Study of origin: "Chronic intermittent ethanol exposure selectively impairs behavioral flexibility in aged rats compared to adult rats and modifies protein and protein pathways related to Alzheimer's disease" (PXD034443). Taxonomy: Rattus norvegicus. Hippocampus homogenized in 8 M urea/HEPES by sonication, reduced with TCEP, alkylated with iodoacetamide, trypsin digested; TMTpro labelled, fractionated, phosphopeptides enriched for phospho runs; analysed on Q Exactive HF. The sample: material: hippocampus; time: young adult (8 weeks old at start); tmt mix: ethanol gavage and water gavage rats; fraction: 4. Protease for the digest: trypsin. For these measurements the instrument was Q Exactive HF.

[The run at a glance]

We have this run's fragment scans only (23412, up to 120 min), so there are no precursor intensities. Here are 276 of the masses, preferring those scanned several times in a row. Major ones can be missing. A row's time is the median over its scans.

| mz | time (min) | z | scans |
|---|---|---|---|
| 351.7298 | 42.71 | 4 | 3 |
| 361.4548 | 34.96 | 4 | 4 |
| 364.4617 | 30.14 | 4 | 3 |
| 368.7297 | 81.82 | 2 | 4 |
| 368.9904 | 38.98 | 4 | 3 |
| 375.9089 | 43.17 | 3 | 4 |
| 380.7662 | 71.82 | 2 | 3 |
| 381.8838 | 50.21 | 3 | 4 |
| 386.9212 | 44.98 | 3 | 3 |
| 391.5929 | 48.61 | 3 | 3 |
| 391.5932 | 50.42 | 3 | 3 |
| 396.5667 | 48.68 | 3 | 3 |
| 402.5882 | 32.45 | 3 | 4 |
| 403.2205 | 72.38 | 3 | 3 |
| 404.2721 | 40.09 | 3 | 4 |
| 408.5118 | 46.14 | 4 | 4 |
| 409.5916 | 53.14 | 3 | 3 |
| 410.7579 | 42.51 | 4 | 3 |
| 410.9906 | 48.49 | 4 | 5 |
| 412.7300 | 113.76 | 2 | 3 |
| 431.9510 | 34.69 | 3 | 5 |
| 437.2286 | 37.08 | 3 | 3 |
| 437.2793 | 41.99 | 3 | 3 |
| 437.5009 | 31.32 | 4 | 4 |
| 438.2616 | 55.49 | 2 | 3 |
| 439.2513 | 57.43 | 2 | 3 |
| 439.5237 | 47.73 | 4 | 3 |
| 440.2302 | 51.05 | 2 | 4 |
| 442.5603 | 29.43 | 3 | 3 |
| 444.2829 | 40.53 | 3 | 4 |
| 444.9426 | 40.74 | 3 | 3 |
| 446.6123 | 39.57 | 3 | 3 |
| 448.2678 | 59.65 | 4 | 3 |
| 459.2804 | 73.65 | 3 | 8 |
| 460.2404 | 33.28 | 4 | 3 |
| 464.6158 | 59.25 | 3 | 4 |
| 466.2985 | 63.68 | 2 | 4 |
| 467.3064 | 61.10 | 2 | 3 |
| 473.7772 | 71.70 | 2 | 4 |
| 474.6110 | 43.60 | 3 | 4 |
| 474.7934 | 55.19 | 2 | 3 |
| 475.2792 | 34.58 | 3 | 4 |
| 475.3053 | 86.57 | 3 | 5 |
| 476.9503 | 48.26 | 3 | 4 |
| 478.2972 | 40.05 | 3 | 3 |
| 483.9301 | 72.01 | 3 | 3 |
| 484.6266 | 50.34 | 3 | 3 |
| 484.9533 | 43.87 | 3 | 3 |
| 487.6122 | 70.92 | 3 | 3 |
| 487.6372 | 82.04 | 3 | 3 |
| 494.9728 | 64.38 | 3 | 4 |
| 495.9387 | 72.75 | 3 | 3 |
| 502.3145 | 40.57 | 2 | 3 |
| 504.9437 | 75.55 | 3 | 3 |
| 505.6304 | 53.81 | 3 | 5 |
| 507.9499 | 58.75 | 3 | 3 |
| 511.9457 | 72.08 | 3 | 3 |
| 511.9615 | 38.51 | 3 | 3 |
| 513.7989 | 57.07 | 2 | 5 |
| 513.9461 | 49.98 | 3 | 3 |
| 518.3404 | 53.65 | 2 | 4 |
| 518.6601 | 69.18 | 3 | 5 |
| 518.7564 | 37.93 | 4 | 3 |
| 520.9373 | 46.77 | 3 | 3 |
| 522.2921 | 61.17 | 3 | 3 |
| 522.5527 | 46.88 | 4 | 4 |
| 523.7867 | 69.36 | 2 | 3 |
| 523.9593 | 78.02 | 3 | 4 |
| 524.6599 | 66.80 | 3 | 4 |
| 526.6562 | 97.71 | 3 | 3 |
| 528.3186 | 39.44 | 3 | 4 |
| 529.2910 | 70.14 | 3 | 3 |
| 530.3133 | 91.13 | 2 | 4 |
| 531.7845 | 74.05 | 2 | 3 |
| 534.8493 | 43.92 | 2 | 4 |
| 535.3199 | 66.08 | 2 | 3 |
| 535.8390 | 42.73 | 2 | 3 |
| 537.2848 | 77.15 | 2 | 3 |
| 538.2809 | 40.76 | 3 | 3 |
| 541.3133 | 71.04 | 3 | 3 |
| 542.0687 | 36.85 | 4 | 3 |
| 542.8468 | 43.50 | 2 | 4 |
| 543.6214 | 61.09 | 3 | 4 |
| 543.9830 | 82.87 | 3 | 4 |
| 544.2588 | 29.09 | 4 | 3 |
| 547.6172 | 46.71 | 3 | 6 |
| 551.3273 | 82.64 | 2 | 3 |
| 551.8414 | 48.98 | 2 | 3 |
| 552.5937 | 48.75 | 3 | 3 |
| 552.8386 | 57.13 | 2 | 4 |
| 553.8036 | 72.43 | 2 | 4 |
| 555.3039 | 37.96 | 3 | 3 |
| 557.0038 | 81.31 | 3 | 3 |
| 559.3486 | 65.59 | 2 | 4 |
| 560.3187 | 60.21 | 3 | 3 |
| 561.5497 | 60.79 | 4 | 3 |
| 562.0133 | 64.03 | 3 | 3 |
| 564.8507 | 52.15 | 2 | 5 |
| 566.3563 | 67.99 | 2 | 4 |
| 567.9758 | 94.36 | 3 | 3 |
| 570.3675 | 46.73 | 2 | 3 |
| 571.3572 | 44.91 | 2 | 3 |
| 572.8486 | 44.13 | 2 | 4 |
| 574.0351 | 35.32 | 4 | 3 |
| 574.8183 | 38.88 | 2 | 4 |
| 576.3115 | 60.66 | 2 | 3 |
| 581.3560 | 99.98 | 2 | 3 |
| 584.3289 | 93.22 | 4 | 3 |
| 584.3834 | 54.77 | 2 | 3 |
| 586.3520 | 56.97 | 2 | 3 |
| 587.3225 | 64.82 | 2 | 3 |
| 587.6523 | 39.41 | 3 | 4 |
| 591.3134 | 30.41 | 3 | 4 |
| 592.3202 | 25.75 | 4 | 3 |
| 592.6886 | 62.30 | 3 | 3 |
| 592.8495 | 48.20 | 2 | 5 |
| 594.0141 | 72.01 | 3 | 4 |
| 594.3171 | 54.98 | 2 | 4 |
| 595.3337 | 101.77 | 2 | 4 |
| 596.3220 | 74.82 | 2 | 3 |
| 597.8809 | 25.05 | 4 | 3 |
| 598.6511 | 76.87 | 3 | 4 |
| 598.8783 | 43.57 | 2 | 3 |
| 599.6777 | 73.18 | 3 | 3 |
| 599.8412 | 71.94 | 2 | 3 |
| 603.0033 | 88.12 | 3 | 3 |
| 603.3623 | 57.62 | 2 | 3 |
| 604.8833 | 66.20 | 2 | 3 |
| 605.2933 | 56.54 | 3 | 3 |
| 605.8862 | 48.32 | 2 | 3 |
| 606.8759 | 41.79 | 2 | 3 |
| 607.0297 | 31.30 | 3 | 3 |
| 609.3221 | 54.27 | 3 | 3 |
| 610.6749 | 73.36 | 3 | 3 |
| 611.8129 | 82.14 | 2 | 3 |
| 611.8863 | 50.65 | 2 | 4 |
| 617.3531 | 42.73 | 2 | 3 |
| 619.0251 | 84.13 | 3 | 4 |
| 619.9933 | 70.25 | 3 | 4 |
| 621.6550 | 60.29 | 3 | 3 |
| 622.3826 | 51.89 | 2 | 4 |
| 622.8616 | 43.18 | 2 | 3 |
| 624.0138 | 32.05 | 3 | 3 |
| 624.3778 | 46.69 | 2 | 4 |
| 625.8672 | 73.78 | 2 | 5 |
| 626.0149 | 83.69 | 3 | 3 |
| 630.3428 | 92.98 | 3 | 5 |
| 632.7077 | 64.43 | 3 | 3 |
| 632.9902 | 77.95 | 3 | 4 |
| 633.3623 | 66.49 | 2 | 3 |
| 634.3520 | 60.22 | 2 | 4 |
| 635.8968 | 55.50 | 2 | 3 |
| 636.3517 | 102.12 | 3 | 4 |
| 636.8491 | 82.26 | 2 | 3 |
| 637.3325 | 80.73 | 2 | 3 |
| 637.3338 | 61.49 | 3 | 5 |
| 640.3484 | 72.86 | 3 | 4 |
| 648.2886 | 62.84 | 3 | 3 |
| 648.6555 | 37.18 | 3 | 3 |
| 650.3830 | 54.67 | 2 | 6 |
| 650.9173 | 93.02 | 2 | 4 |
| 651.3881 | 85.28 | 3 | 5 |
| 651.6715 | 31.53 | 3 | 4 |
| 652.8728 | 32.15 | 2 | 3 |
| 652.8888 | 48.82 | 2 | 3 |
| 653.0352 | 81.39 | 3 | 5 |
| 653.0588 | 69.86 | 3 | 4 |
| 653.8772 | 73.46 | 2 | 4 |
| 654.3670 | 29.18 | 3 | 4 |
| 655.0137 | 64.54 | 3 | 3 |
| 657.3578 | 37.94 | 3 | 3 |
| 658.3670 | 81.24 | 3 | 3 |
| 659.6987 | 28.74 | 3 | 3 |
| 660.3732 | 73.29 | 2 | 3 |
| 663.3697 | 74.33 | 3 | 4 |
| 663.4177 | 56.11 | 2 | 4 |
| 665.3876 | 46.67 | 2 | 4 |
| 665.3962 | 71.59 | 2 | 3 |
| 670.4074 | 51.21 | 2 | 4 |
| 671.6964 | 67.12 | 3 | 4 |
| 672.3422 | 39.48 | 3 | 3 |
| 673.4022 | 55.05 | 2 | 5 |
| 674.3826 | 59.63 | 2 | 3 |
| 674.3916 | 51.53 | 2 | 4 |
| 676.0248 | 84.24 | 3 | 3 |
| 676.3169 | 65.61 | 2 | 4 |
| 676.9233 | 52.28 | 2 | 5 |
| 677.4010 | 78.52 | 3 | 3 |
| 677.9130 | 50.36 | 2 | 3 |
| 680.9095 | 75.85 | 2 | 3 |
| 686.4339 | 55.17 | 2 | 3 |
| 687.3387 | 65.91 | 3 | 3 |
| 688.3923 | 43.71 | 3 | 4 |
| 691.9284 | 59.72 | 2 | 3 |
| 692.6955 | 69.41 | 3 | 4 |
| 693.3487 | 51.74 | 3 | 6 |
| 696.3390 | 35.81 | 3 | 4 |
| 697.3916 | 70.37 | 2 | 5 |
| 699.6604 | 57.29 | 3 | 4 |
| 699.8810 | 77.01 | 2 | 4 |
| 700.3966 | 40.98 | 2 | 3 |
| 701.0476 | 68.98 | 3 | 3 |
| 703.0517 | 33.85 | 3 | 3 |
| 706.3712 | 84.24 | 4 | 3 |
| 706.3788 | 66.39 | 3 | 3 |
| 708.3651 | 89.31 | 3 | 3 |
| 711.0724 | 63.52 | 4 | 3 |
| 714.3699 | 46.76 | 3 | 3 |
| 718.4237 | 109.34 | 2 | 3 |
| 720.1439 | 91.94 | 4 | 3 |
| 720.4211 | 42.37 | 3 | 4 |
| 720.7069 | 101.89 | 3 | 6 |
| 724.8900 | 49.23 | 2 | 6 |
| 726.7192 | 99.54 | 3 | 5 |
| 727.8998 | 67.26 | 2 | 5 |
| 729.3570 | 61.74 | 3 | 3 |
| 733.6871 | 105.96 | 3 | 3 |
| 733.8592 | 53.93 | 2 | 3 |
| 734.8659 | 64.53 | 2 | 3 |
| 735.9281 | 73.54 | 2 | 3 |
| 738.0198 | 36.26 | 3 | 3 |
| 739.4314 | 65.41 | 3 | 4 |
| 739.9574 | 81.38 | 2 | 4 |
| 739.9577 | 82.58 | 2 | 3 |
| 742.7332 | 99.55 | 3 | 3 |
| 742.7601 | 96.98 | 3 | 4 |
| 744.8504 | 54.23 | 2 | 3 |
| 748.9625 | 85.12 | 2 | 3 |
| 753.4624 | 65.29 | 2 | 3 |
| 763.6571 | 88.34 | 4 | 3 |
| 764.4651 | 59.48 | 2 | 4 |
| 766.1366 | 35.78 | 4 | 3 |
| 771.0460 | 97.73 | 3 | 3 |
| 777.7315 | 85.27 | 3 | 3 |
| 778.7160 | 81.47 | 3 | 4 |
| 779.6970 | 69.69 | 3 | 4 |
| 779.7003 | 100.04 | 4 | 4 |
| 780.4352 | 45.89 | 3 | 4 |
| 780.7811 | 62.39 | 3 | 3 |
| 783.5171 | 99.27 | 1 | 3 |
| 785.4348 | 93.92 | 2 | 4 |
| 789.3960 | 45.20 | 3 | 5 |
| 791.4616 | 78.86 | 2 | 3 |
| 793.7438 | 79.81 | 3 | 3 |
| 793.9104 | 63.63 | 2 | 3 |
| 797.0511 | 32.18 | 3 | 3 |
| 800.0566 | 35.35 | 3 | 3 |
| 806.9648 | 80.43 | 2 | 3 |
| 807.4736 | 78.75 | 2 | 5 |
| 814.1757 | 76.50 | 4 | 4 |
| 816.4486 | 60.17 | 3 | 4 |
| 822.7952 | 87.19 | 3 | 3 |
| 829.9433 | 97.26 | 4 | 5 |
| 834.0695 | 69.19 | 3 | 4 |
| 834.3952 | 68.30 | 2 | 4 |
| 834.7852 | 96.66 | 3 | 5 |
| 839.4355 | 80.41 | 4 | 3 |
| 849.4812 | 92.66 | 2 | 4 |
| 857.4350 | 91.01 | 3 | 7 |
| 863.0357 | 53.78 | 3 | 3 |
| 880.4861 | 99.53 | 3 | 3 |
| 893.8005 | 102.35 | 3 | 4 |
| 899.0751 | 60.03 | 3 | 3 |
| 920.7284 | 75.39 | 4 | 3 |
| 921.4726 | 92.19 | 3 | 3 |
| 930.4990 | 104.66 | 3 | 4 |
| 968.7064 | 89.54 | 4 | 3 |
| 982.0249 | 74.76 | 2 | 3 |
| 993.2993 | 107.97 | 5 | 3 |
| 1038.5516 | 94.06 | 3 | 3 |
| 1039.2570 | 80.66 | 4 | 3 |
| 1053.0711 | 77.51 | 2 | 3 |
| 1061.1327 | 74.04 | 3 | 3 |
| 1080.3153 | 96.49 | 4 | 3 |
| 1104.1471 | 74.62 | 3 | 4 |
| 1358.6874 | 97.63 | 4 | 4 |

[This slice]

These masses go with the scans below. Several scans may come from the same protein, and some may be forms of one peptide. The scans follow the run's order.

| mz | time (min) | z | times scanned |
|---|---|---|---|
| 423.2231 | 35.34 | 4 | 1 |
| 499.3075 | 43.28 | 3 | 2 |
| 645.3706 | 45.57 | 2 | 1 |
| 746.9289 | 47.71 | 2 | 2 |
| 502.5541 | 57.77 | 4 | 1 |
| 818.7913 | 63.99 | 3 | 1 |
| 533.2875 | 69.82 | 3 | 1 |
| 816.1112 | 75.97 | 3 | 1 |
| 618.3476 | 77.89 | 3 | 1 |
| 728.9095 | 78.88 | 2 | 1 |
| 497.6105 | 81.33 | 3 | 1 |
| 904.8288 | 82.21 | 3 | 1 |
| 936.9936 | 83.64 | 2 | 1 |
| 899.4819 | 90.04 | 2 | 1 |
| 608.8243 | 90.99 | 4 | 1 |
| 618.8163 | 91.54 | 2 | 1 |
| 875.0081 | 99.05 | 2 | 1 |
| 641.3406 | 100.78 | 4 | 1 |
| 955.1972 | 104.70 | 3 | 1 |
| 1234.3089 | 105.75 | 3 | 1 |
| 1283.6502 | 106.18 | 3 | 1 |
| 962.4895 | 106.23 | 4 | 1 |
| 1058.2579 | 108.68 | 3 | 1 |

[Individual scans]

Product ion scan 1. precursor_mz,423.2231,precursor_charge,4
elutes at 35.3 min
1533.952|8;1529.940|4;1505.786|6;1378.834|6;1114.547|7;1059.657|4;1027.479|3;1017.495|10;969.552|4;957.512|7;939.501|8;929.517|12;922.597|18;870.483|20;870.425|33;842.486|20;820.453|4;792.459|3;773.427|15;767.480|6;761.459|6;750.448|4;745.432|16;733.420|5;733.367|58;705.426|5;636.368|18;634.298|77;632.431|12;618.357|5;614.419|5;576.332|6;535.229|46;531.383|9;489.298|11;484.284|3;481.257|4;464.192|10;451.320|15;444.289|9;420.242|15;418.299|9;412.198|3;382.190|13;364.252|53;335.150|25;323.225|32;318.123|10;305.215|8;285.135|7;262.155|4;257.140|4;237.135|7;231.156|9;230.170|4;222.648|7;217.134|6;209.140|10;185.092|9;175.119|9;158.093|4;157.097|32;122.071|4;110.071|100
Match: (+304.21)-SPSPFHVVAEC(+57.02)R
Estimated probability: 99%
Fragment assignments: 110.071 (imm. H); 157.097 (internal PS-CO); 158.093 (y1-NH3); 175.119 (y1); 185.092 (internal PS); 209.140 (internal HV-CO); 237.135 (internal HV); 257.140 (internal FH-CO); 285.135 (internal FH); 305.215 (tag ion); 318.123 (y2-NH3); 335.150 (y2); 364.252 (a1); 382.190 (internal PFH); 464.192 (y3); 481.257 (internal PFHV); 489.298 (b2); 535.229 (y4); 576.332 (b3); 634.298 (y5); 733.367 (y6); 792.459 (a5); 820.453 (b5); 870.425 (y7); 929.517 (a6); 939.501 (b6-H2O); 957.512 (b6); 1017.495 (y8); 1114.547 (y9)

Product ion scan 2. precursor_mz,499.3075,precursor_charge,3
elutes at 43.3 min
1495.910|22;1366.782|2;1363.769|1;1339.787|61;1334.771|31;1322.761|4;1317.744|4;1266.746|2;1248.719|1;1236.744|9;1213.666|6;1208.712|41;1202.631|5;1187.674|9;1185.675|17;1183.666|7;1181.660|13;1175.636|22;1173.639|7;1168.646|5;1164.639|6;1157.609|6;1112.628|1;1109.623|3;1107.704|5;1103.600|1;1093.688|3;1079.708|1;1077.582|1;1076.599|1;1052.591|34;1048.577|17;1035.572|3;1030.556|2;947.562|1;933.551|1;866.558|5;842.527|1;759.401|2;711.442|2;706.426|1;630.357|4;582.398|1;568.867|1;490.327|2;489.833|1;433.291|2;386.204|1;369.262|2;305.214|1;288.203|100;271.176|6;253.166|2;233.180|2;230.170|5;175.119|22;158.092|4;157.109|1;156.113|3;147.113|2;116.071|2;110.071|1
Match: (+304.21)-K(+304.21)ELNDIR
Estimated probability: 99%
Fragment assignments: 157.109 (y1-H2O); 158.092 (y1-NH3); 175.119 (y1); 271.176 (y2-NH3); 288.203 (y2); 305.214 (tag ion); 369.262 (b1++); 386.204 (y3-NH3); 490.327 (b3++); 630.357 (y5); 759.401 (y6); 866.558 (b2); 1093.688 (b4); 1208.712 (b5); 1495.910 (precursor)

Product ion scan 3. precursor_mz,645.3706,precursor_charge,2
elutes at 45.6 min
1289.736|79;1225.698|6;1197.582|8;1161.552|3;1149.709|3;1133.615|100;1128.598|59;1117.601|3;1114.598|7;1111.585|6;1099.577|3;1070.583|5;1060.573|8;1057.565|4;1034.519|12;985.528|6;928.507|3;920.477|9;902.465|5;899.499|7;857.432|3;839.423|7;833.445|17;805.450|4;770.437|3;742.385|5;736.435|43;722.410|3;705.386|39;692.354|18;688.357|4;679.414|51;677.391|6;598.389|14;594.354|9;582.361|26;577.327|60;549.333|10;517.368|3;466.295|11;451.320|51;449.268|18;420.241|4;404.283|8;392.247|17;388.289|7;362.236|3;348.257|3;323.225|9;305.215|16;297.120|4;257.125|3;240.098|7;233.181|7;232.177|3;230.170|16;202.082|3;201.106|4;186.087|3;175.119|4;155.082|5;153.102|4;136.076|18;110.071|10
Match: (+304.21)-GGTGDFK(+304.21)
Estimated probability: 98%
Fragment assignments: 305.215 (tag ion); 362.236 (b1); 451.320 (y1); 549.333 (a4); 577.327 (b4); 598.389 (y2); 692.354 (b5); 770.437 (y4); 839.423 (b6); 928.507 (y6); 1289.736 (precursor)

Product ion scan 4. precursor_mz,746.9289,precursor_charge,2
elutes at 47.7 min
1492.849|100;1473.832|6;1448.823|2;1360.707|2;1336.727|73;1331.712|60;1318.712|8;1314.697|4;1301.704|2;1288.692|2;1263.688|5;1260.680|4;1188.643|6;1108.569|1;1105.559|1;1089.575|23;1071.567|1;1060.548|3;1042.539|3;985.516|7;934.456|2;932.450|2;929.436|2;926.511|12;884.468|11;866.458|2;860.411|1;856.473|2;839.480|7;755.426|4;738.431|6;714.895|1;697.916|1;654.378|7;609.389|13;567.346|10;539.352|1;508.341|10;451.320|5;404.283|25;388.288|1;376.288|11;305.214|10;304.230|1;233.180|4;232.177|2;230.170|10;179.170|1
Match: (+304.21)-VYSTETGK(+304.21)
Estimated probability: 99%
Fragment assignments: 305.214 (tag ion); 376.288 (a1); 404.283 (b1); 451.320 (y1); 508.341 (y2); 539.352 (a2); 567.346 (b2); 609.389 (y3); 654.378 (b3); 738.431 (y4); 755.426 (b4); 839.480 (y5); 856.473 (a5); 866.458 (b5-H2O); 884.468 (b5); 926.511 (y6); 985.516 (b6); 1042.539 (b7); 1071.567 (y7-H2O); 1089.575 (y7); 1492.849 (precursor)

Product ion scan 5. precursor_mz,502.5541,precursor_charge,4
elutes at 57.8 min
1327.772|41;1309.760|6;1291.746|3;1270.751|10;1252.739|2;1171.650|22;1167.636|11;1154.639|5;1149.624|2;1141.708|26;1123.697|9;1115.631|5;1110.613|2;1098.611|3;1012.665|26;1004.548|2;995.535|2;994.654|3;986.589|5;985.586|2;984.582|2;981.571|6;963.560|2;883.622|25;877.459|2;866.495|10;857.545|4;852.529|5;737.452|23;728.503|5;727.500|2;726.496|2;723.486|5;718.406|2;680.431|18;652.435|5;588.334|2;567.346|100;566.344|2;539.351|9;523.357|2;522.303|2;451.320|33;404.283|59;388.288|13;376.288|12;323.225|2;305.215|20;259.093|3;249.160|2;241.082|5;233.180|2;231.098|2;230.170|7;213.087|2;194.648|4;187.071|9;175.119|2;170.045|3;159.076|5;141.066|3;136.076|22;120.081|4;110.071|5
Match: (+304.21)-VYIGEEEK(+304.21)K(+304.21)
Estimated probability: 99%
Fragment assignments: 136.076 (imm. Y); 159.076 (internal GE-CO); 187.071 (internal GE); 231.098 (internal EE-CO); 241.082 (internal EE-H2O); 259.093 (internal EE); 305.215 (tag ion); 376.288 (a1); 404.283 (b1); 451.320 (y1); 539.351 (a2); 567.346 (b2); 652.435 (a3); 680.431 (b3); 737.452 (b4); 866.495 (b5); 883.622 (y2); 994.654 (y3-H2O); 995.535 (b6); 1012.665 (y3); 1123.697 (y4-H2O); 1141.708 (y4); 1252.739 (y5-H2O); 1270.751 (y5); 1309.760 (y6-H2O); 1327.772 (y6)

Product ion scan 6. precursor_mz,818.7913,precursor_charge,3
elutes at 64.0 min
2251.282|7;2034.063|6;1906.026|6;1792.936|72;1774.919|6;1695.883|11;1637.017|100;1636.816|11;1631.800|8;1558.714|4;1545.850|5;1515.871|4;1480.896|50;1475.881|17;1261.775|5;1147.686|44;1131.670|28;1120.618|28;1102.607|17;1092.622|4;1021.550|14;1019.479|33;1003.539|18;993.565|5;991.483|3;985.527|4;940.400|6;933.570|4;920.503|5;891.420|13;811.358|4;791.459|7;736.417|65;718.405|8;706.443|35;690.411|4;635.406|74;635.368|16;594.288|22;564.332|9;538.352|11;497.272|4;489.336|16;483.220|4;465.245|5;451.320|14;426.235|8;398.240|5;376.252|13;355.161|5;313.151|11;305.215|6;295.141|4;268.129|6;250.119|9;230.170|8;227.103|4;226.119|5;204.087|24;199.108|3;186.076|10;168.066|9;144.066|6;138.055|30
Match: (+304.21)-STAATPSTVPTNIAPSK(+304.21), carrying O-linked sugar of composition HexNAc1 (+203.079 Da) at an undetermined site
Estimated probability: 90%
Fragment assignments: 138.055 (oxonium HexNAc fragment); 144.066 (oxonium HexNAc fragment); 168.066 (oxonium HexNAc-2H2O); 186.076 (oxonium HexNAc-H2O); 199.108 (internal TP); 204.087 (oxonium HexNAc); 295.141 (internal PTN-H2O); 305.215 (tag ion); 313.151 (internal PTN); 426.235 (internal PTNI); 451.320 (y1); 497.272 (internal PTNIA); 538.352 (y2); 564.332 (b3); 635.368 (b4); 635.406 (y3); 706.443 (y4); 718.405 (b5-H2O); 736.417 (b5); 920.503 (b7); 933.570 (y6); 1003.539 (b8-H2O); 1021.550 (b8); 1092.622 (a9); 1102.607 (b9-H2O); 1120.618 (b9); 1131.670 (y8); 1515.871 (y12); 1545.850 (b13); 2251.282 (Y0)

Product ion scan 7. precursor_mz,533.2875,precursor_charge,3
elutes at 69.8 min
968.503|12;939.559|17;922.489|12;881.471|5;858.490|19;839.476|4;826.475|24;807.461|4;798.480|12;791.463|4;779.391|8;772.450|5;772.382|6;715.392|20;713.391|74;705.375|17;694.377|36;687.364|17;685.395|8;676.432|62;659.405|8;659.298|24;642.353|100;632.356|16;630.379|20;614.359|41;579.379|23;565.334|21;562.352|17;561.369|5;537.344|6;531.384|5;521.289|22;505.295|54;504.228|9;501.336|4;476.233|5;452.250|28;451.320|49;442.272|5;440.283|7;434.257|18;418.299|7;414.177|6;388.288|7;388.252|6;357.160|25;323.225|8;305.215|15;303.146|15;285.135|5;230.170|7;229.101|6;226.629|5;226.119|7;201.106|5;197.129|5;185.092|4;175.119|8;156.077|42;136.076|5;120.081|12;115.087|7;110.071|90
Match: (+304.21)-EAHAILPMQFH
Estimated probability: 99%
Fragment assignments: 110.071 (imm. H); 120.081 (imm. F); 156.077 (y1); 201.106 (internal PM-CO); 229.101 (internal PM); 285.135 (y2-H2O); 303.146 (y2); 305.215 (tag ion); 357.160 (internal PMQ); 414.177 (y3-NH3); 434.257 (b1); 504.228 (internal PMQF); 505.295 (b2); 614.359 (a3); 642.353 (b3); 659.298 (y5); 685.395 (a4); 713.391 (b4); 772.382 (y6); 798.480 (a5); 826.475 (b5); 939.559 (b6)

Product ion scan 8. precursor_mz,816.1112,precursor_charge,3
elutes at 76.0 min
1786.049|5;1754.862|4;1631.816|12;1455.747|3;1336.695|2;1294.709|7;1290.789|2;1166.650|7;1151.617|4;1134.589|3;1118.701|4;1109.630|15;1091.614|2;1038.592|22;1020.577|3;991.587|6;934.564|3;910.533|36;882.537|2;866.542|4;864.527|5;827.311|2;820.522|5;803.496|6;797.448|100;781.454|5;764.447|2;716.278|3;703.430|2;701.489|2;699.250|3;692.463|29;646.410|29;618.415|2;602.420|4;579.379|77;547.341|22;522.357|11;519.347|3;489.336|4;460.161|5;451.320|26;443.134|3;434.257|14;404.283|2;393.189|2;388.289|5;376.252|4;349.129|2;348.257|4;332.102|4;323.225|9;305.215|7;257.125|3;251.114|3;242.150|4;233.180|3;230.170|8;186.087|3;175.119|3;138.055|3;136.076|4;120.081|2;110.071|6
Match: no peptide assigned

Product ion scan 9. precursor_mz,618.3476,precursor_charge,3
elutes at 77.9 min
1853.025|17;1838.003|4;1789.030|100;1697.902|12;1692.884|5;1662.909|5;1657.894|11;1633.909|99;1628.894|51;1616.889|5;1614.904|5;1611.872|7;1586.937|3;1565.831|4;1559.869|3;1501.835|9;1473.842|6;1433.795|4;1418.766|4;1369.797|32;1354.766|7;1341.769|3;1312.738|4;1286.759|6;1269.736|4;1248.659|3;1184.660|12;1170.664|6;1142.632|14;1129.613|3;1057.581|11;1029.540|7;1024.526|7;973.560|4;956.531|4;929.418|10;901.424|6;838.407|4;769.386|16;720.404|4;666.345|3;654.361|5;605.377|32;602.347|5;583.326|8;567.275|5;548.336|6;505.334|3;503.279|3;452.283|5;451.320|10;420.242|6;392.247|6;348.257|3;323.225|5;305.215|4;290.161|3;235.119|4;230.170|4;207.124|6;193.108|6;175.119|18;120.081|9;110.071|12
Match: (+304.21)-DM(+15.99)VITRPDIGFLR
Estimated probability: 98%
Fragment assignments: 120.081 (imm. F); 175.119 (y1); 305.215 (tag ion); 392.247 (a1); 420.242 (b1); 503.279 (b2-CH4SO); 567.275 (b2); 602.347 (b3-CH4SO); 605.377 (y5); 666.345 (b3); 720.404 (y6); 956.531 (y8-NH3); 973.560 (y8); 1057.581 (y9-NH3); 1170.664 (y10-NH3); 1184.660 (b8-CH4SO); 1248.659 (b8); 1269.736 (y11-NH3); 1286.759 (y11); 1354.766 (b10-CH4SO); 1369.797 (y12-CH4SO); 1418.766 (b10); 1433.795 (y12); 1501.835 (b11-CH4SO); 1565.831 (b11); 1853.025 (precursor)

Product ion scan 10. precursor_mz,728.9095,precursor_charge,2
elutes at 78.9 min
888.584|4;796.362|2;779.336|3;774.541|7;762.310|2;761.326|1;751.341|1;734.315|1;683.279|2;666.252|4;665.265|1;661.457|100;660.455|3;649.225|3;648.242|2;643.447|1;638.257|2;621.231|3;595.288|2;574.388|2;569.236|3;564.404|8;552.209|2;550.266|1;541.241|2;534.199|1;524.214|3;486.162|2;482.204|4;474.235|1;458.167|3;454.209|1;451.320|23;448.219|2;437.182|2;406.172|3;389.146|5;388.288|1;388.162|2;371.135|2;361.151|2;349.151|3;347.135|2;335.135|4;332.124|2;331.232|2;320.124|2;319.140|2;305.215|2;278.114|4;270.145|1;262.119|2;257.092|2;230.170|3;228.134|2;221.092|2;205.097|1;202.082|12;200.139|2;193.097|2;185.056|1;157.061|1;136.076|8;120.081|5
Match: SNFGYNIPLK(+304.21)
Estimated probability: 99%
Fragment assignments: 120.081 (imm. F); 136.076 (imm. Y); 185.056 (b2-NH3); 193.097 (internal GY-CO); 200.139 (internal NI-CO); 202.082 (b2); 205.097 (internal FG); 221.092 (internal GY); 228.134 (internal NI); 262.119 (internal NF); 278.114 (internal YN); 305.215 (tag ion); 319.140 (internal NFG); 332.124 (b3-NH3); 335.135 (internal GYN); 349.151 (b3); 388.162 (b4-H2O); 389.146 (b4-NH3); 406.172 (b4); 448.219 (internal GYNI); 451.320 (y1); 482.204 (internal NFGY); 541.241 (a5); 552.209 (b5-NH3); 564.404 (y2); 569.236 (b5); 643.447 (y3-H2O); 661.457 (y3); 665.265 (b6-H2O); 666.252 (b6-NH3); 683.279 (b6); 774.541 (y4); 779.336 (b7-NH3); 796.362 (b7); 888.584 (y5)

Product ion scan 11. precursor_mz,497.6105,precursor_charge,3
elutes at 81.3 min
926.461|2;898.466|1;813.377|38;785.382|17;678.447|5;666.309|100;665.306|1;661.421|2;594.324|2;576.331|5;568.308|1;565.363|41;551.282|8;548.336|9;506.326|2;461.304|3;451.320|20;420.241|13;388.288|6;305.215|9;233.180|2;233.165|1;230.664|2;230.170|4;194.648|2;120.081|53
Match: (+304.21)-DMDFLNK(+304.21)
Estimated probability: 99%
Fragment assignments: 120.081 (imm. F); 305.215 (tag ion); 420.241 (b1); 451.320 (y1); 548.336 (y2-NH3); 551.282 (b2); 565.363 (y2); 661.421 (y3-NH3); 666.309 (b3); 678.447 (y3); 785.382 (a4); 813.377 (b4); 898.466 (a5); 926.461 (b5)

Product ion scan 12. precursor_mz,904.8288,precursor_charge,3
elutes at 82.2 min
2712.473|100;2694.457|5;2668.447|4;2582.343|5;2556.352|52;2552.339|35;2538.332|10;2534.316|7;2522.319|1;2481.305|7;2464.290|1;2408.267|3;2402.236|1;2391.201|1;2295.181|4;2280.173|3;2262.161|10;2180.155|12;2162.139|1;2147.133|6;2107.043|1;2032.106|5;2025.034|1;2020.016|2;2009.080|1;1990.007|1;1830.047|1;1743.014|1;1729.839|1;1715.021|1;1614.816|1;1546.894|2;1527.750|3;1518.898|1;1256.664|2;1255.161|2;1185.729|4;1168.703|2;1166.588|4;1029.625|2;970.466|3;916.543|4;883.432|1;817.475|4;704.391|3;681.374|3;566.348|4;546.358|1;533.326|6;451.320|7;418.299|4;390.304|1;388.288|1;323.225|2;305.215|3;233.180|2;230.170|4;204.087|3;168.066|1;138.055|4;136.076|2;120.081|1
Match: (+304.21)-IDGNLVIRPYTPVSSDDDK(+304.21)
Estimated probability: 99%
Fragment assignments: 136.076 (imm. Y); 305.215 (tag ion); 390.304 (a1); 418.299 (b1); 451.320 (y1); 533.326 (b2); 566.348 (y2); 681.374 (y3); 704.391 (b4); 817.475 (b5); 883.432 (y5); 916.543 (b6); 970.466 (y6); 1029.625 (b7); 1166.588 (y8); 1168.703 (b8-NH3); 1185.729 (b8); 1518.898 (a11); 1527.750 (y11); 1546.894 (b11); 1715.021 (a13); 1743.014 (b13); 1830.047 (b14); 2009.080 (y15); 2032.106 (b16); 2147.133 (b17); 2162.139 (y17-H2O); 2180.155 (y17); 2262.161 (b18); 2295.181 (y18); 2712.473 (precursor)

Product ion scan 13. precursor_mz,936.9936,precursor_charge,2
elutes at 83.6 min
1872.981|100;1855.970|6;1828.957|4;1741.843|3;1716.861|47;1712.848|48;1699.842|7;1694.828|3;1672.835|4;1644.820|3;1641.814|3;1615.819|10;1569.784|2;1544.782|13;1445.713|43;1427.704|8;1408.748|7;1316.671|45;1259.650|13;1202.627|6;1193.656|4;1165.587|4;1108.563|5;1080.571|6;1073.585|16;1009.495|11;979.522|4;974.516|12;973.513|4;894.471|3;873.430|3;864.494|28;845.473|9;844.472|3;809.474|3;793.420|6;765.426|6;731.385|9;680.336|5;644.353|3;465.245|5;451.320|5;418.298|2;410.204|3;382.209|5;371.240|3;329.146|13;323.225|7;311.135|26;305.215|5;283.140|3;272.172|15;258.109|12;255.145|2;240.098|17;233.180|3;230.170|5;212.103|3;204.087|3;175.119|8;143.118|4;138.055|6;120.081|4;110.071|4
Match: (+304.21)-C(+57.02)SQLTDVGFTTLAR
Estimated probability: 99%
Fragment assignments: 120.081 (imm. F); 175.119 (y1); 305.215 (tag ion); 465.245 (b1); 680.336 (b3); 765.426 (y7); 793.420 (b4); 864.494 (y8); 894.471 (b5); 979.522 (y9); 1009.495 (b6); 1080.571 (y10); 1108.563 (b7); 1165.587 (b8); 1193.656 (y11); 1408.748 (y13); 1872.981 (precursor)

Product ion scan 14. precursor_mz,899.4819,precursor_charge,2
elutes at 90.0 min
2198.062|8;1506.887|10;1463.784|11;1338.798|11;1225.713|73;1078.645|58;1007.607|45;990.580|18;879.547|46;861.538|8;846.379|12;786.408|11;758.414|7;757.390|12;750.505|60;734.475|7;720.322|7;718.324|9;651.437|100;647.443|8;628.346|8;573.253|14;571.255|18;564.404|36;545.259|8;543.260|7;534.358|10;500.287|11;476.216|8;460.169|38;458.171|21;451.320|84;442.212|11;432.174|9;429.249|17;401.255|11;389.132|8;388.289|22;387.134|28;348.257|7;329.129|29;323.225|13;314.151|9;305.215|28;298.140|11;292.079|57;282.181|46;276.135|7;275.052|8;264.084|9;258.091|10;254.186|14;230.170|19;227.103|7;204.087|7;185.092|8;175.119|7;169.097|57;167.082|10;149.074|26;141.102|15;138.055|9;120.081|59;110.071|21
Match: MC(+57.02)PAIFAQEVSLK(+304.21)
Estimated probability: 99%
Fragment assignments: 120.081 (imm. F); 141.102 (internal PA-CO); 169.097 (internal PA); 258.091 (internal C(+57.02)P); 264.084 (a2); 282.181 (internal PAI); 292.079 (b2); 305.215 (tag ion); 329.129 (internal C(+57.02)PA); 389.132 (b3); 429.249 (internal PAIF); 432.174 (a4); 442.212 (internal C(+57.02)PAI); 451.320 (y1); 460.169 (b4); 476.216 (internal FAQE); 500.287 (internal PAIFA); 545.259 (a5); 564.404 (y2); 573.253 (b5); 628.346 (internal PAIFAQ); 651.437 (y3); 720.322 (b6); 750.505 (y4); 861.538 (y5-H2O); 879.547 (y5); 990.580 (y6-NH3); 1007.607 (y6); 1078.645 (y7); 1225.713 (y8); 1338.798 (y9); 1506.887 (y11)

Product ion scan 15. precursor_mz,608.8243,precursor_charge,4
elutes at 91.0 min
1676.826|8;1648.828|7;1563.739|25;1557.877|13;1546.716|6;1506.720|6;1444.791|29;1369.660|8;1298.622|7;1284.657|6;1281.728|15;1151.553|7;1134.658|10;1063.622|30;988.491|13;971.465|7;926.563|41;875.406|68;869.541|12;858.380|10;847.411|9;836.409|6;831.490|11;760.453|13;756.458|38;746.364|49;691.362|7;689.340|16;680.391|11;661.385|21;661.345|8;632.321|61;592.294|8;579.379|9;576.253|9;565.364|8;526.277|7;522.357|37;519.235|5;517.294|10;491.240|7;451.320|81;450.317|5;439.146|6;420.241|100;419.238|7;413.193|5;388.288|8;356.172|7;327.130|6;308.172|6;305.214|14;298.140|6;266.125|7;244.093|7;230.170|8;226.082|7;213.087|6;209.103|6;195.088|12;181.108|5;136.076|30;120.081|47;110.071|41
Match: (+304.21)-DPDNELYFAHGLFSAK(+304.21)
Estimated probability: 99%
Fragment assignments: 110.071 (imm. H); 120.081 (imm. F); 136.076 (imm. Y); 181.108 (internal AH-CO); 195.088 (internal HG); 209.103 (internal AH); 213.087 (internal PD); 226.082 (internal NE-H2O); 244.093 (internal NE); 266.125 (internal AHG); 305.214 (tag ion); 308.172 (internal HGL); 327.130 (internal PDN); 356.172 (internal FAH); 413.193 (internal FAHG); 420.241 (b1); 451.320 (y1); 517.294 (b2); 519.235 (internal YFAH); 522.357 (y2); 632.321 (b3); 746.364 (b4); 756.458 (y4); 847.411 (a5); 858.380 (b5-NH3); 869.541 (y5); 875.406 (b5); 926.563 (y6); 971.465 (b6-NH3); 988.491 (b6); 1063.622 (y7); 1134.658 (y8); 1151.553 (b7); 1281.728 (y9); 1298.622 (b8); 1369.660 (b9); 1444.791 (y10); 1506.720 (b10); 1546.716 (b11-NH3); 1557.877 (y11); 1563.739 (b11); 1648.828 (a12); 1676.826 (b12)

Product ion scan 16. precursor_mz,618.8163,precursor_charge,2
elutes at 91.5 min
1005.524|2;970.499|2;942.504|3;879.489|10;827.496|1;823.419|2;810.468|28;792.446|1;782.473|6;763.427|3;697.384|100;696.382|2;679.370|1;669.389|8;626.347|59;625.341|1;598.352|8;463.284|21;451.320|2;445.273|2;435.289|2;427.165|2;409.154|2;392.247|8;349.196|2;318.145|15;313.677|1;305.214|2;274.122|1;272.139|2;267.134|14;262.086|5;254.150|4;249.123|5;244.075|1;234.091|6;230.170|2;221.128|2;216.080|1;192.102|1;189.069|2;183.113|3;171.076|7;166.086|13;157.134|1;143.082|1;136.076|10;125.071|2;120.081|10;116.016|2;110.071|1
Match: unassigned

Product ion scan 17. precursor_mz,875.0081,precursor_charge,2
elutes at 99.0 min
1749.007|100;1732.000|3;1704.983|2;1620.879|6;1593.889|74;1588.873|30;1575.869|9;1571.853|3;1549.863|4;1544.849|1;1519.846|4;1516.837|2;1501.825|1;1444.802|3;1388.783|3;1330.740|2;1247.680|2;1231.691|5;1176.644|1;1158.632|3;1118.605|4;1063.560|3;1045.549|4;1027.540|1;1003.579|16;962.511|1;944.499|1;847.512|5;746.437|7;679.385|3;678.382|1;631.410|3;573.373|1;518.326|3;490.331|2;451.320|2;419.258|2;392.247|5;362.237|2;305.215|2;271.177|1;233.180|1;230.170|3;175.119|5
Match: (+304.21)-GGVLDESTIATILR
Estimated probability: 99%
Fragment assignments: 175.119 (y1); 271.177 (y2-NH3); 305.215 (tag ion); 362.237 (b1); 419.258 (b2); 490.331 (a3); 518.326 (b3); 573.373 (y5); 631.410 (b4); 746.437 (b5); 944.499 (b7-H2O); 962.511 (b7); 1003.579 (y9); 1045.549 (b8-H2O); 1063.560 (b8); 1118.605 (y10); 1158.632 (b9-H2O); 1176.644 (b9); 1231.691 (y11); 1247.680 (b10); 1749.007 (precursor)

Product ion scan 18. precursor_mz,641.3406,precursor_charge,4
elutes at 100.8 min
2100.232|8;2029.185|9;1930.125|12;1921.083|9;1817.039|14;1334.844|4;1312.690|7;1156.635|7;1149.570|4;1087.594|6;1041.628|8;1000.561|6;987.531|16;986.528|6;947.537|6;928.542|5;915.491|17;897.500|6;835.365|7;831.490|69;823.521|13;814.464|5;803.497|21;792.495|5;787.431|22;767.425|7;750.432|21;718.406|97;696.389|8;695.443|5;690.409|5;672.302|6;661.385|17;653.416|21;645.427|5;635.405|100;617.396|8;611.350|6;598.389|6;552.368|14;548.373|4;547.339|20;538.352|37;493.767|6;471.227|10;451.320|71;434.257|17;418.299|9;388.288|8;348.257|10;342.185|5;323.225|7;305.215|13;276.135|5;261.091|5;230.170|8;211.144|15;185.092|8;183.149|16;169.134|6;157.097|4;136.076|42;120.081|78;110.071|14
Match: (+304.21)-ELNGLPIMESNYFDPSK(+304.21)
Estimated probability: 99%
Fragment assignments: 120.081 (imm. F); 136.076 (imm. Y); 157.097 (internal PS-CO); 183.149 (internal LP-CO); 185.092 (internal PS); 211.144 (internal LP); 261.091 (internal ME); 305.215 (tag ion); 342.185 (internal PIM); 434.257 (b1); 451.320 (y1); 471.227 (internal PIME); 538.352 (y2); 547.339 (b2); 617.396 (y3-H2O); 635.405 (y3); 661.385 (b3); 672.302 (internal PIMESN); 690.409 (a4); 718.406 (b4); 750.432 (y4); 803.497 (a5); 814.464 (b5-NH3); 831.490 (b5); 897.500 (y5); 928.542 (b6); 1041.628 (b7)
Probable second peptide in the scan: (+304.21)-TSFFQALGITTK(+304.21) (3+), giving 552.368 (y2); 653.416 (y3); 787.431 (b4); 823.521 (y5); 915.491 (b5); 986.528 (b6); 1156.635 (b8)

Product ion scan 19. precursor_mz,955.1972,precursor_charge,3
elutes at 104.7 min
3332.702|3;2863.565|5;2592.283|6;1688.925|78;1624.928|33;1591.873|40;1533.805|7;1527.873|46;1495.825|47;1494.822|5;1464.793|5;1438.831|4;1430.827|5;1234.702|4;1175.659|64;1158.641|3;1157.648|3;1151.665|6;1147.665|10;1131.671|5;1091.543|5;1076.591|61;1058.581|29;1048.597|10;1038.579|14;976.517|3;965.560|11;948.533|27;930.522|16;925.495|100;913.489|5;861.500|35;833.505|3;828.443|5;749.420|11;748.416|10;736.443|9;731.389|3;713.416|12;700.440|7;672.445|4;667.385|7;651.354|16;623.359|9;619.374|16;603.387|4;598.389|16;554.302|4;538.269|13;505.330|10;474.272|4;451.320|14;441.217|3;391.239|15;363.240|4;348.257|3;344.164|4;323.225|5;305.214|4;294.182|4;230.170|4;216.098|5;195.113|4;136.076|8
Match: (+304.21)-SINELSQVPPPVM(+15.99)LLPDDFK(+304.21)
Estimated probability: 85%
Lower-ranked matches: (+304.21)-SINELSQVPPP(+15.99)VMLLPDDFK(+304.21), 10%
These differ only in where the modification sits.
Fragment assignments (first sequence): 195.113 (internal PP); 216.098 (internal SQ); 294.182 (internal VPP); 305.214 (tag ion); 344.164 (internal PVM(+15.99)); 441.217 (internal PPVM(+15.99)); 451.320 (y1); 505.330 (b2); 538.269 (internal PPPVM(+15.99)); 554.302 (internal PPVM(+15.99)L); 598.389 (y2); 619.374 (b3); 651.354 (internal PPPVM(+15.99)L); 667.385 (internal PPVM(+15.99)LL); 713.416 (y3); 731.389 (b4-NH3); 748.416 (b4); 828.443 (y4); 833.505 (a5); 861.500 (b5); 925.495 (y5); 930.522 (b6-H2O); 948.533 (b6); 1038.579 (y6); 1048.597 (a7); 1058.581 (y16++); 1076.591 (b7); 1147.665 (a8); 1151.665 (y7); 1157.648 (b8-H2O); 1158.641 (b8-NH3); 1175.659 (b8); 1234.702 (y8-CH4SO); 1430.827 (y10-CH4SO); 1494.822 (y10); 1527.873 (y11-CH4SO); 1591.873 (y11); 1624.928 (y12-CH4SO); 1688.925 (y12); 2863.565 (precursor)

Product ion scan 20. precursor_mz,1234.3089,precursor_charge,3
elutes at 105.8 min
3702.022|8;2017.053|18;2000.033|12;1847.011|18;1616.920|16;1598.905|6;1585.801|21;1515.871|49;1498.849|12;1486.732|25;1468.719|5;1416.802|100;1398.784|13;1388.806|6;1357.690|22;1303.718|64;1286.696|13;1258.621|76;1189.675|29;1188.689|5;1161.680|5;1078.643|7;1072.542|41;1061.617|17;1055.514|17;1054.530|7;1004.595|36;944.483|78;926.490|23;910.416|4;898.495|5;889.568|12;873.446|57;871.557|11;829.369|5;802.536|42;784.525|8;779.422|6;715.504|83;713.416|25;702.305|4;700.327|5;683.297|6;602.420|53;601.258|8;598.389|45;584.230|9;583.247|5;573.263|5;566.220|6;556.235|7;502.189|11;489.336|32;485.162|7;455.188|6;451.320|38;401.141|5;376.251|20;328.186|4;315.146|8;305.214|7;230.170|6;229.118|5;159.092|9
Match: (+304.21)-AILLSSDGQNLVTGGDNGVVEVWQAC(+57.02)DFK(+304.21)
Estimated probability: 99%
Fragment assignments: 159.092 (imm. W); 229.118 (internal VE); 305.214 (tag ion); 315.146 (internal WQ); 328.186 (internal VVE); 376.251 (b1); 451.320 (y1); 489.336 (b2); 598.389 (y2); 602.420 (b3); 713.416 (y3); 715.504 (b4); 784.525 (b5-H2O); 802.536 (b5); 871.557 (b6-H2O); 873.446 (y4); 889.568 (b6); 944.483 (y5); 1004.595 (b7); 1054.530 (y6-H2O); 1055.514 (y6-NH3); 1061.617 (b8); 1072.542 (y6); 1161.680 (a9); 1189.675 (b9); 1258.621 (y7); 1286.696 (b10-NH3); 1303.718 (b10); 1357.690 (y8); 1388.806 (a11); 1398.784 (b11-H2O); 1416.802 (b11); 1468.719 (y9-H2O); 1486.732 (y9); 1498.849 (b12-NH3); 1515.871 (b12); 1585.801 (y10); 1598.905 (b13-H2O); 1616.920 (b13); 2000.033 (b18-NH3); 2017.053 (b18)

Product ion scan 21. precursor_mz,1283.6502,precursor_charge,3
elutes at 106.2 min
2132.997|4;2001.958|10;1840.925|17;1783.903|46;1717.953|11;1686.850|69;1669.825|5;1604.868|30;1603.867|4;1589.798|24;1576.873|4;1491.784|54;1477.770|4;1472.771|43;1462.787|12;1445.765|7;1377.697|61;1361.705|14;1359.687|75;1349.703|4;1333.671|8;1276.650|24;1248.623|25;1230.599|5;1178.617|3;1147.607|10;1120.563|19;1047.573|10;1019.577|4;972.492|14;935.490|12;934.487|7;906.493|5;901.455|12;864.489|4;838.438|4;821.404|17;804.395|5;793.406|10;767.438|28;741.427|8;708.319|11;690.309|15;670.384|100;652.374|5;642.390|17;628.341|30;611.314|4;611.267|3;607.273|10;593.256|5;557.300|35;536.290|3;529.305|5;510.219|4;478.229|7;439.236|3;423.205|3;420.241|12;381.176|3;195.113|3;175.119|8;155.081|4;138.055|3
Match: (+304.21)-DHLPPPGEETLILMC(+57.02)GPPPMIQ(+0.98)FAC(+57.02)LPNLER via the M+1 peak
Estimated probability: 90%
Fragment assignments: 155.081 (internal PG); 175.119 (y1); 195.113 (internal PP); 381.176 (internal PPGE); 420.241 (b1); 423.205 (internal PPPM); 439.236 (internal PPMI); 478.229 (internal PPPGE); 510.219 (internal PPGEE); 529.305 (a2); 536.290 (internal PPPMI); 557.300 (b2); 607.273 (internal PPPGEE); 611.267 (internal PPGEET); 611.314 (y5-NH3); 628.341 (y5); 642.390 (a3); 652.374 (b3-H2O); 670.384 (b3); 741.427 (y6); 767.438 (b4); 864.489 (b5); 901.455 (y7); 972.492 (y8); 1147.607 (b8); 1230.599 (y10-H2O); 1276.650 (b9); 1349.703 (a10); 1359.687 (b10-H2O); 1377.697 (b10); 1472.771 (b11-H2O); 1603.867 (b12); 1604.868 (b12 M+1); 1783.903 (y15); 1840.925 (y16)

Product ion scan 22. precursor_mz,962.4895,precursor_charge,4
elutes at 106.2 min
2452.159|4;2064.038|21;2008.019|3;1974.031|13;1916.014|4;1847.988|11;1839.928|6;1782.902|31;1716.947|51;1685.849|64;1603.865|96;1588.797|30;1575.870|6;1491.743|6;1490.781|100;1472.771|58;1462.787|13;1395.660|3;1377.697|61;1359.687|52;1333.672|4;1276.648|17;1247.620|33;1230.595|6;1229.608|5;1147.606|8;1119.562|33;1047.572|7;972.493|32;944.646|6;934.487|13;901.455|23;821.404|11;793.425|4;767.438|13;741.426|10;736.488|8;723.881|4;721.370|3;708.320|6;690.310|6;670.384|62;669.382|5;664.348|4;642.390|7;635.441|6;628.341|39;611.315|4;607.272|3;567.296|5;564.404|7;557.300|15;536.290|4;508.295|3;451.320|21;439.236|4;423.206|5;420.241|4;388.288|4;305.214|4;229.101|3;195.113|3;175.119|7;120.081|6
Match: (+304.21)-DHLPPPGEETLILMC(+57.02)GPPPMIQFAC(+57.02)LPNLER
Estimated probability: 99%
Fragment assignments: 120.081 (imm. F); 175.119 (y1); 195.113 (internal PP); 229.101 (internal PM); 305.214 (tag ion); 420.241 (b1); 423.206 (internal PPPM); 439.236 (internal PPMI); 536.290 (internal PPPMI); 557.300 (b2); 567.296 (internal PPMIQ); 607.272 (internal PPPGEE); 611.315 (y5-NH3); 628.341 (y5); 642.390 (a3); 664.348 (internal PPPMIQ); 670.384 (b3); 741.426 (y6); 767.438 (b4); 793.425 (b12-H2O++); 901.455 (y7); 972.493 (y8); 1119.562 (y9); 1147.606 (b8); 1229.608 (y10-H2O); 1230.595 (y10-NH3); 1247.620 (y10); 1276.648 (b9); 1359.687 (b10-H2O); 1377.697 (b10); 1462.787 (a11); 1472.771 (b11-H2O); 1490.781 (b11); 1491.743 (y12); 1575.870 (a12); 1588.797 (y13); 1603.865 (b12); 1685.849 (y14); 1716.947 (b13); 1782.902 (y15); 1839.928 (y16); 1847.988 (b14); 2008.019 (b15)

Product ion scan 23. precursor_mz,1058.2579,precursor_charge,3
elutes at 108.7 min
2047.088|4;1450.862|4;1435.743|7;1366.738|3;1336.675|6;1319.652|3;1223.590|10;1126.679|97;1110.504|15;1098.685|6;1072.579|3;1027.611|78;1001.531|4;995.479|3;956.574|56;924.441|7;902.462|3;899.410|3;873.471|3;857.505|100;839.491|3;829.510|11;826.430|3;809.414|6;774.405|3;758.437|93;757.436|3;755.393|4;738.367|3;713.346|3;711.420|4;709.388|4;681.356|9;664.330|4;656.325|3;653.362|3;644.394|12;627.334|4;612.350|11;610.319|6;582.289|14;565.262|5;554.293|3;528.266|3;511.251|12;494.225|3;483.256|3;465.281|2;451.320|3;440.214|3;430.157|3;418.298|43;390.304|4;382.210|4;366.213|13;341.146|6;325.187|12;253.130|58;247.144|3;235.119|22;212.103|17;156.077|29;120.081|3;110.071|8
Match: (+304.21)-LPENVVAVPNLGEAVQDADLLVFVIPH
Estimated probability: 99%
Fragment assignments: 110.071 (imm. H); 120.081 (imm. F); 156.077 (y1); 212.103 (internal PN); 235.119 (y2-H2O); 247.144 (internal VF); 253.130 (y2); 325.187 (internal PNL); 341.146 (internal PEN); 366.213 (y3); 382.210 (internal AVPN); 390.304 (a1); 418.298 (b1); 430.157 (internal QDAD); 440.214 (internal PENV); 465.281 (y4); 511.251 (internal PNLGE); 582.289 (internal PNLGEA); 610.319 (internal PENVVA); 612.350 (y5); 644.394 (b3); 711.420 (y6); 758.437 (b4); 829.510 (a5); 839.491 (b5-H2O); 857.505 (b5); 956.574 (b6); 1027.611 (b7); 1098.685 (a8); 1126.679 (b8); 1366.738 (y12); 1450.862 (b11); 2047.088 (y19)

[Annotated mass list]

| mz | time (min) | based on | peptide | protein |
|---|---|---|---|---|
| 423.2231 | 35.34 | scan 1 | (+304.21)-SPSPFHVVAEC(+57.02)R | Dnpep |
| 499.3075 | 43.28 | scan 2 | (+304.21)-K(+304.21)ELNDIR | Oxsr1 (or a close relative) |
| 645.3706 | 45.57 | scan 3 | (+304.21)-GGTGDFK(+304.21) | Bcat1 |
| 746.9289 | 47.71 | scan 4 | (+304.21)-VYSTETGK(+304.21) | Nbea |
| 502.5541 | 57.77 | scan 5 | (+304.21)-VYIGEEEK(+304.21)K(+304.21) | Pip4k2c |
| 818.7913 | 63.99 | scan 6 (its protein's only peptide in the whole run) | (+304.21)-STAATPSTVPTNIAPSK(+304.21) + O-linked sugar of composition HexNAc1 (+203.079 Da) (site open) | Mavs (rests on one peptide) |
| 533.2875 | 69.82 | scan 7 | (+304.21)-EAHAILPMQFH | Nbea |
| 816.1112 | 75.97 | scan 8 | unknown | - |
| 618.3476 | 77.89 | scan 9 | (+304.21)-DM(+15.99)VITRPDIGFLR | Clvs2 |
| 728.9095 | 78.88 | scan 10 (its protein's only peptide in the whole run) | SNFGYNIPLK(+304.21) | Psma3 (rests on one peptide) |
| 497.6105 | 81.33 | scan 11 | (+304.21)-DMDFLNK(+304.21) | Pip4k2c |
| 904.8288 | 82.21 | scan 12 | (+304.21)-IDGNLVIRPYTPVSSDDDK(+304.21) | Cyb5r3 |
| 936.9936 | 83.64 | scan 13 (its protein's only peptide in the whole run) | (+304.21)-C(+57.02)SQLTDVGFTTLAR | Fbxl20 (rests on one peptide) |
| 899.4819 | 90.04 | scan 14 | MC(+57.02)PAIFAQEVSLK(+304.21) | Plcxd3 |
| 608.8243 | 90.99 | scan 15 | (+304.21)-DPDNELYFAHGLFSAK(+304.21) | Plcxd3 |
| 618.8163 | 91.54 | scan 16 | unknown | - |
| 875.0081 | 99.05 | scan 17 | (+304.21)-GGVLDESTIATILR | Oxsr1 |
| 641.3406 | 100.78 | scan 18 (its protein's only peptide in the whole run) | (+304.21)-ELNGLPIMESNYFDPSK(+304.21) | Ndufb11 (rests on one peptide) |
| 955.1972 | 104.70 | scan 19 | (+304.21)-SINELSQVPPPVM(+15.99)LLPDDFK(+304.21) (site uncertain) | Pip4k2c |
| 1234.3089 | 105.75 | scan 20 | (+304.21)-AILLSSDGQNLVTGGDNGVVEVWQAC(+57.02)DFK(+304.21) | Nbea |
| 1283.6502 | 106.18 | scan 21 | (+304.21)-DHLPPPGEETLILMC(+57.02)GPPPMIQ(+0.98)FAC(+57.02)LPNLER via the M+1 peak | Cyb5r3 |
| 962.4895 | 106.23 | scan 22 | (+304.21)-DHLPPPGEETLILMC(+57.02)GPPPMIQFAC(+57.02)LPNLER | Cyb5r3 |
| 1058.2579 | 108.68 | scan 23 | (+304.21)-LPENVVAVPNLGEAVQDADLLVFVIPH | Gpd1l |

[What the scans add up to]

- Scans 2 and 17: 2 peptides of Serine/threonine-protein kinase OSR1 (Oxsr1, A0A8I5ZNK2). These scans cover residues 115-128 and 446-452 of its 528 residues. 1 of the peptides could also come from a close relative.
- Scans 4, 7 and 20: 3 peptides of Neurobeachin (Nbea, A0A8I6AP41). These scans cover residues 1764-1774, 2714-2721 and 2877-2905 of its 2956 residues.
- Scans 5, 11 and 19: 3 peptides of Phosphatidylinositol 5-phosphate 4-kinase type-2 gamma (Pip4k2c, O88370). These scans cover residues 58-77, 242-248 and 252-260 of its 420 residues.
- Scans 12, 21 and 22: 2 peptides of NADH-cytochrome b5 reductase 3 (Cyb5r3, P20070). These scans cover residues 85-103 and 260-290 of its 301 residues.
- Scans 14 and 15: 2 peptides of Phosphatidylinositol-specific phospholipase C, X domain containing 3 (Plcxd3, D4A1H2). These scans cover residues 105-120 and 170-182 of its 321 residues.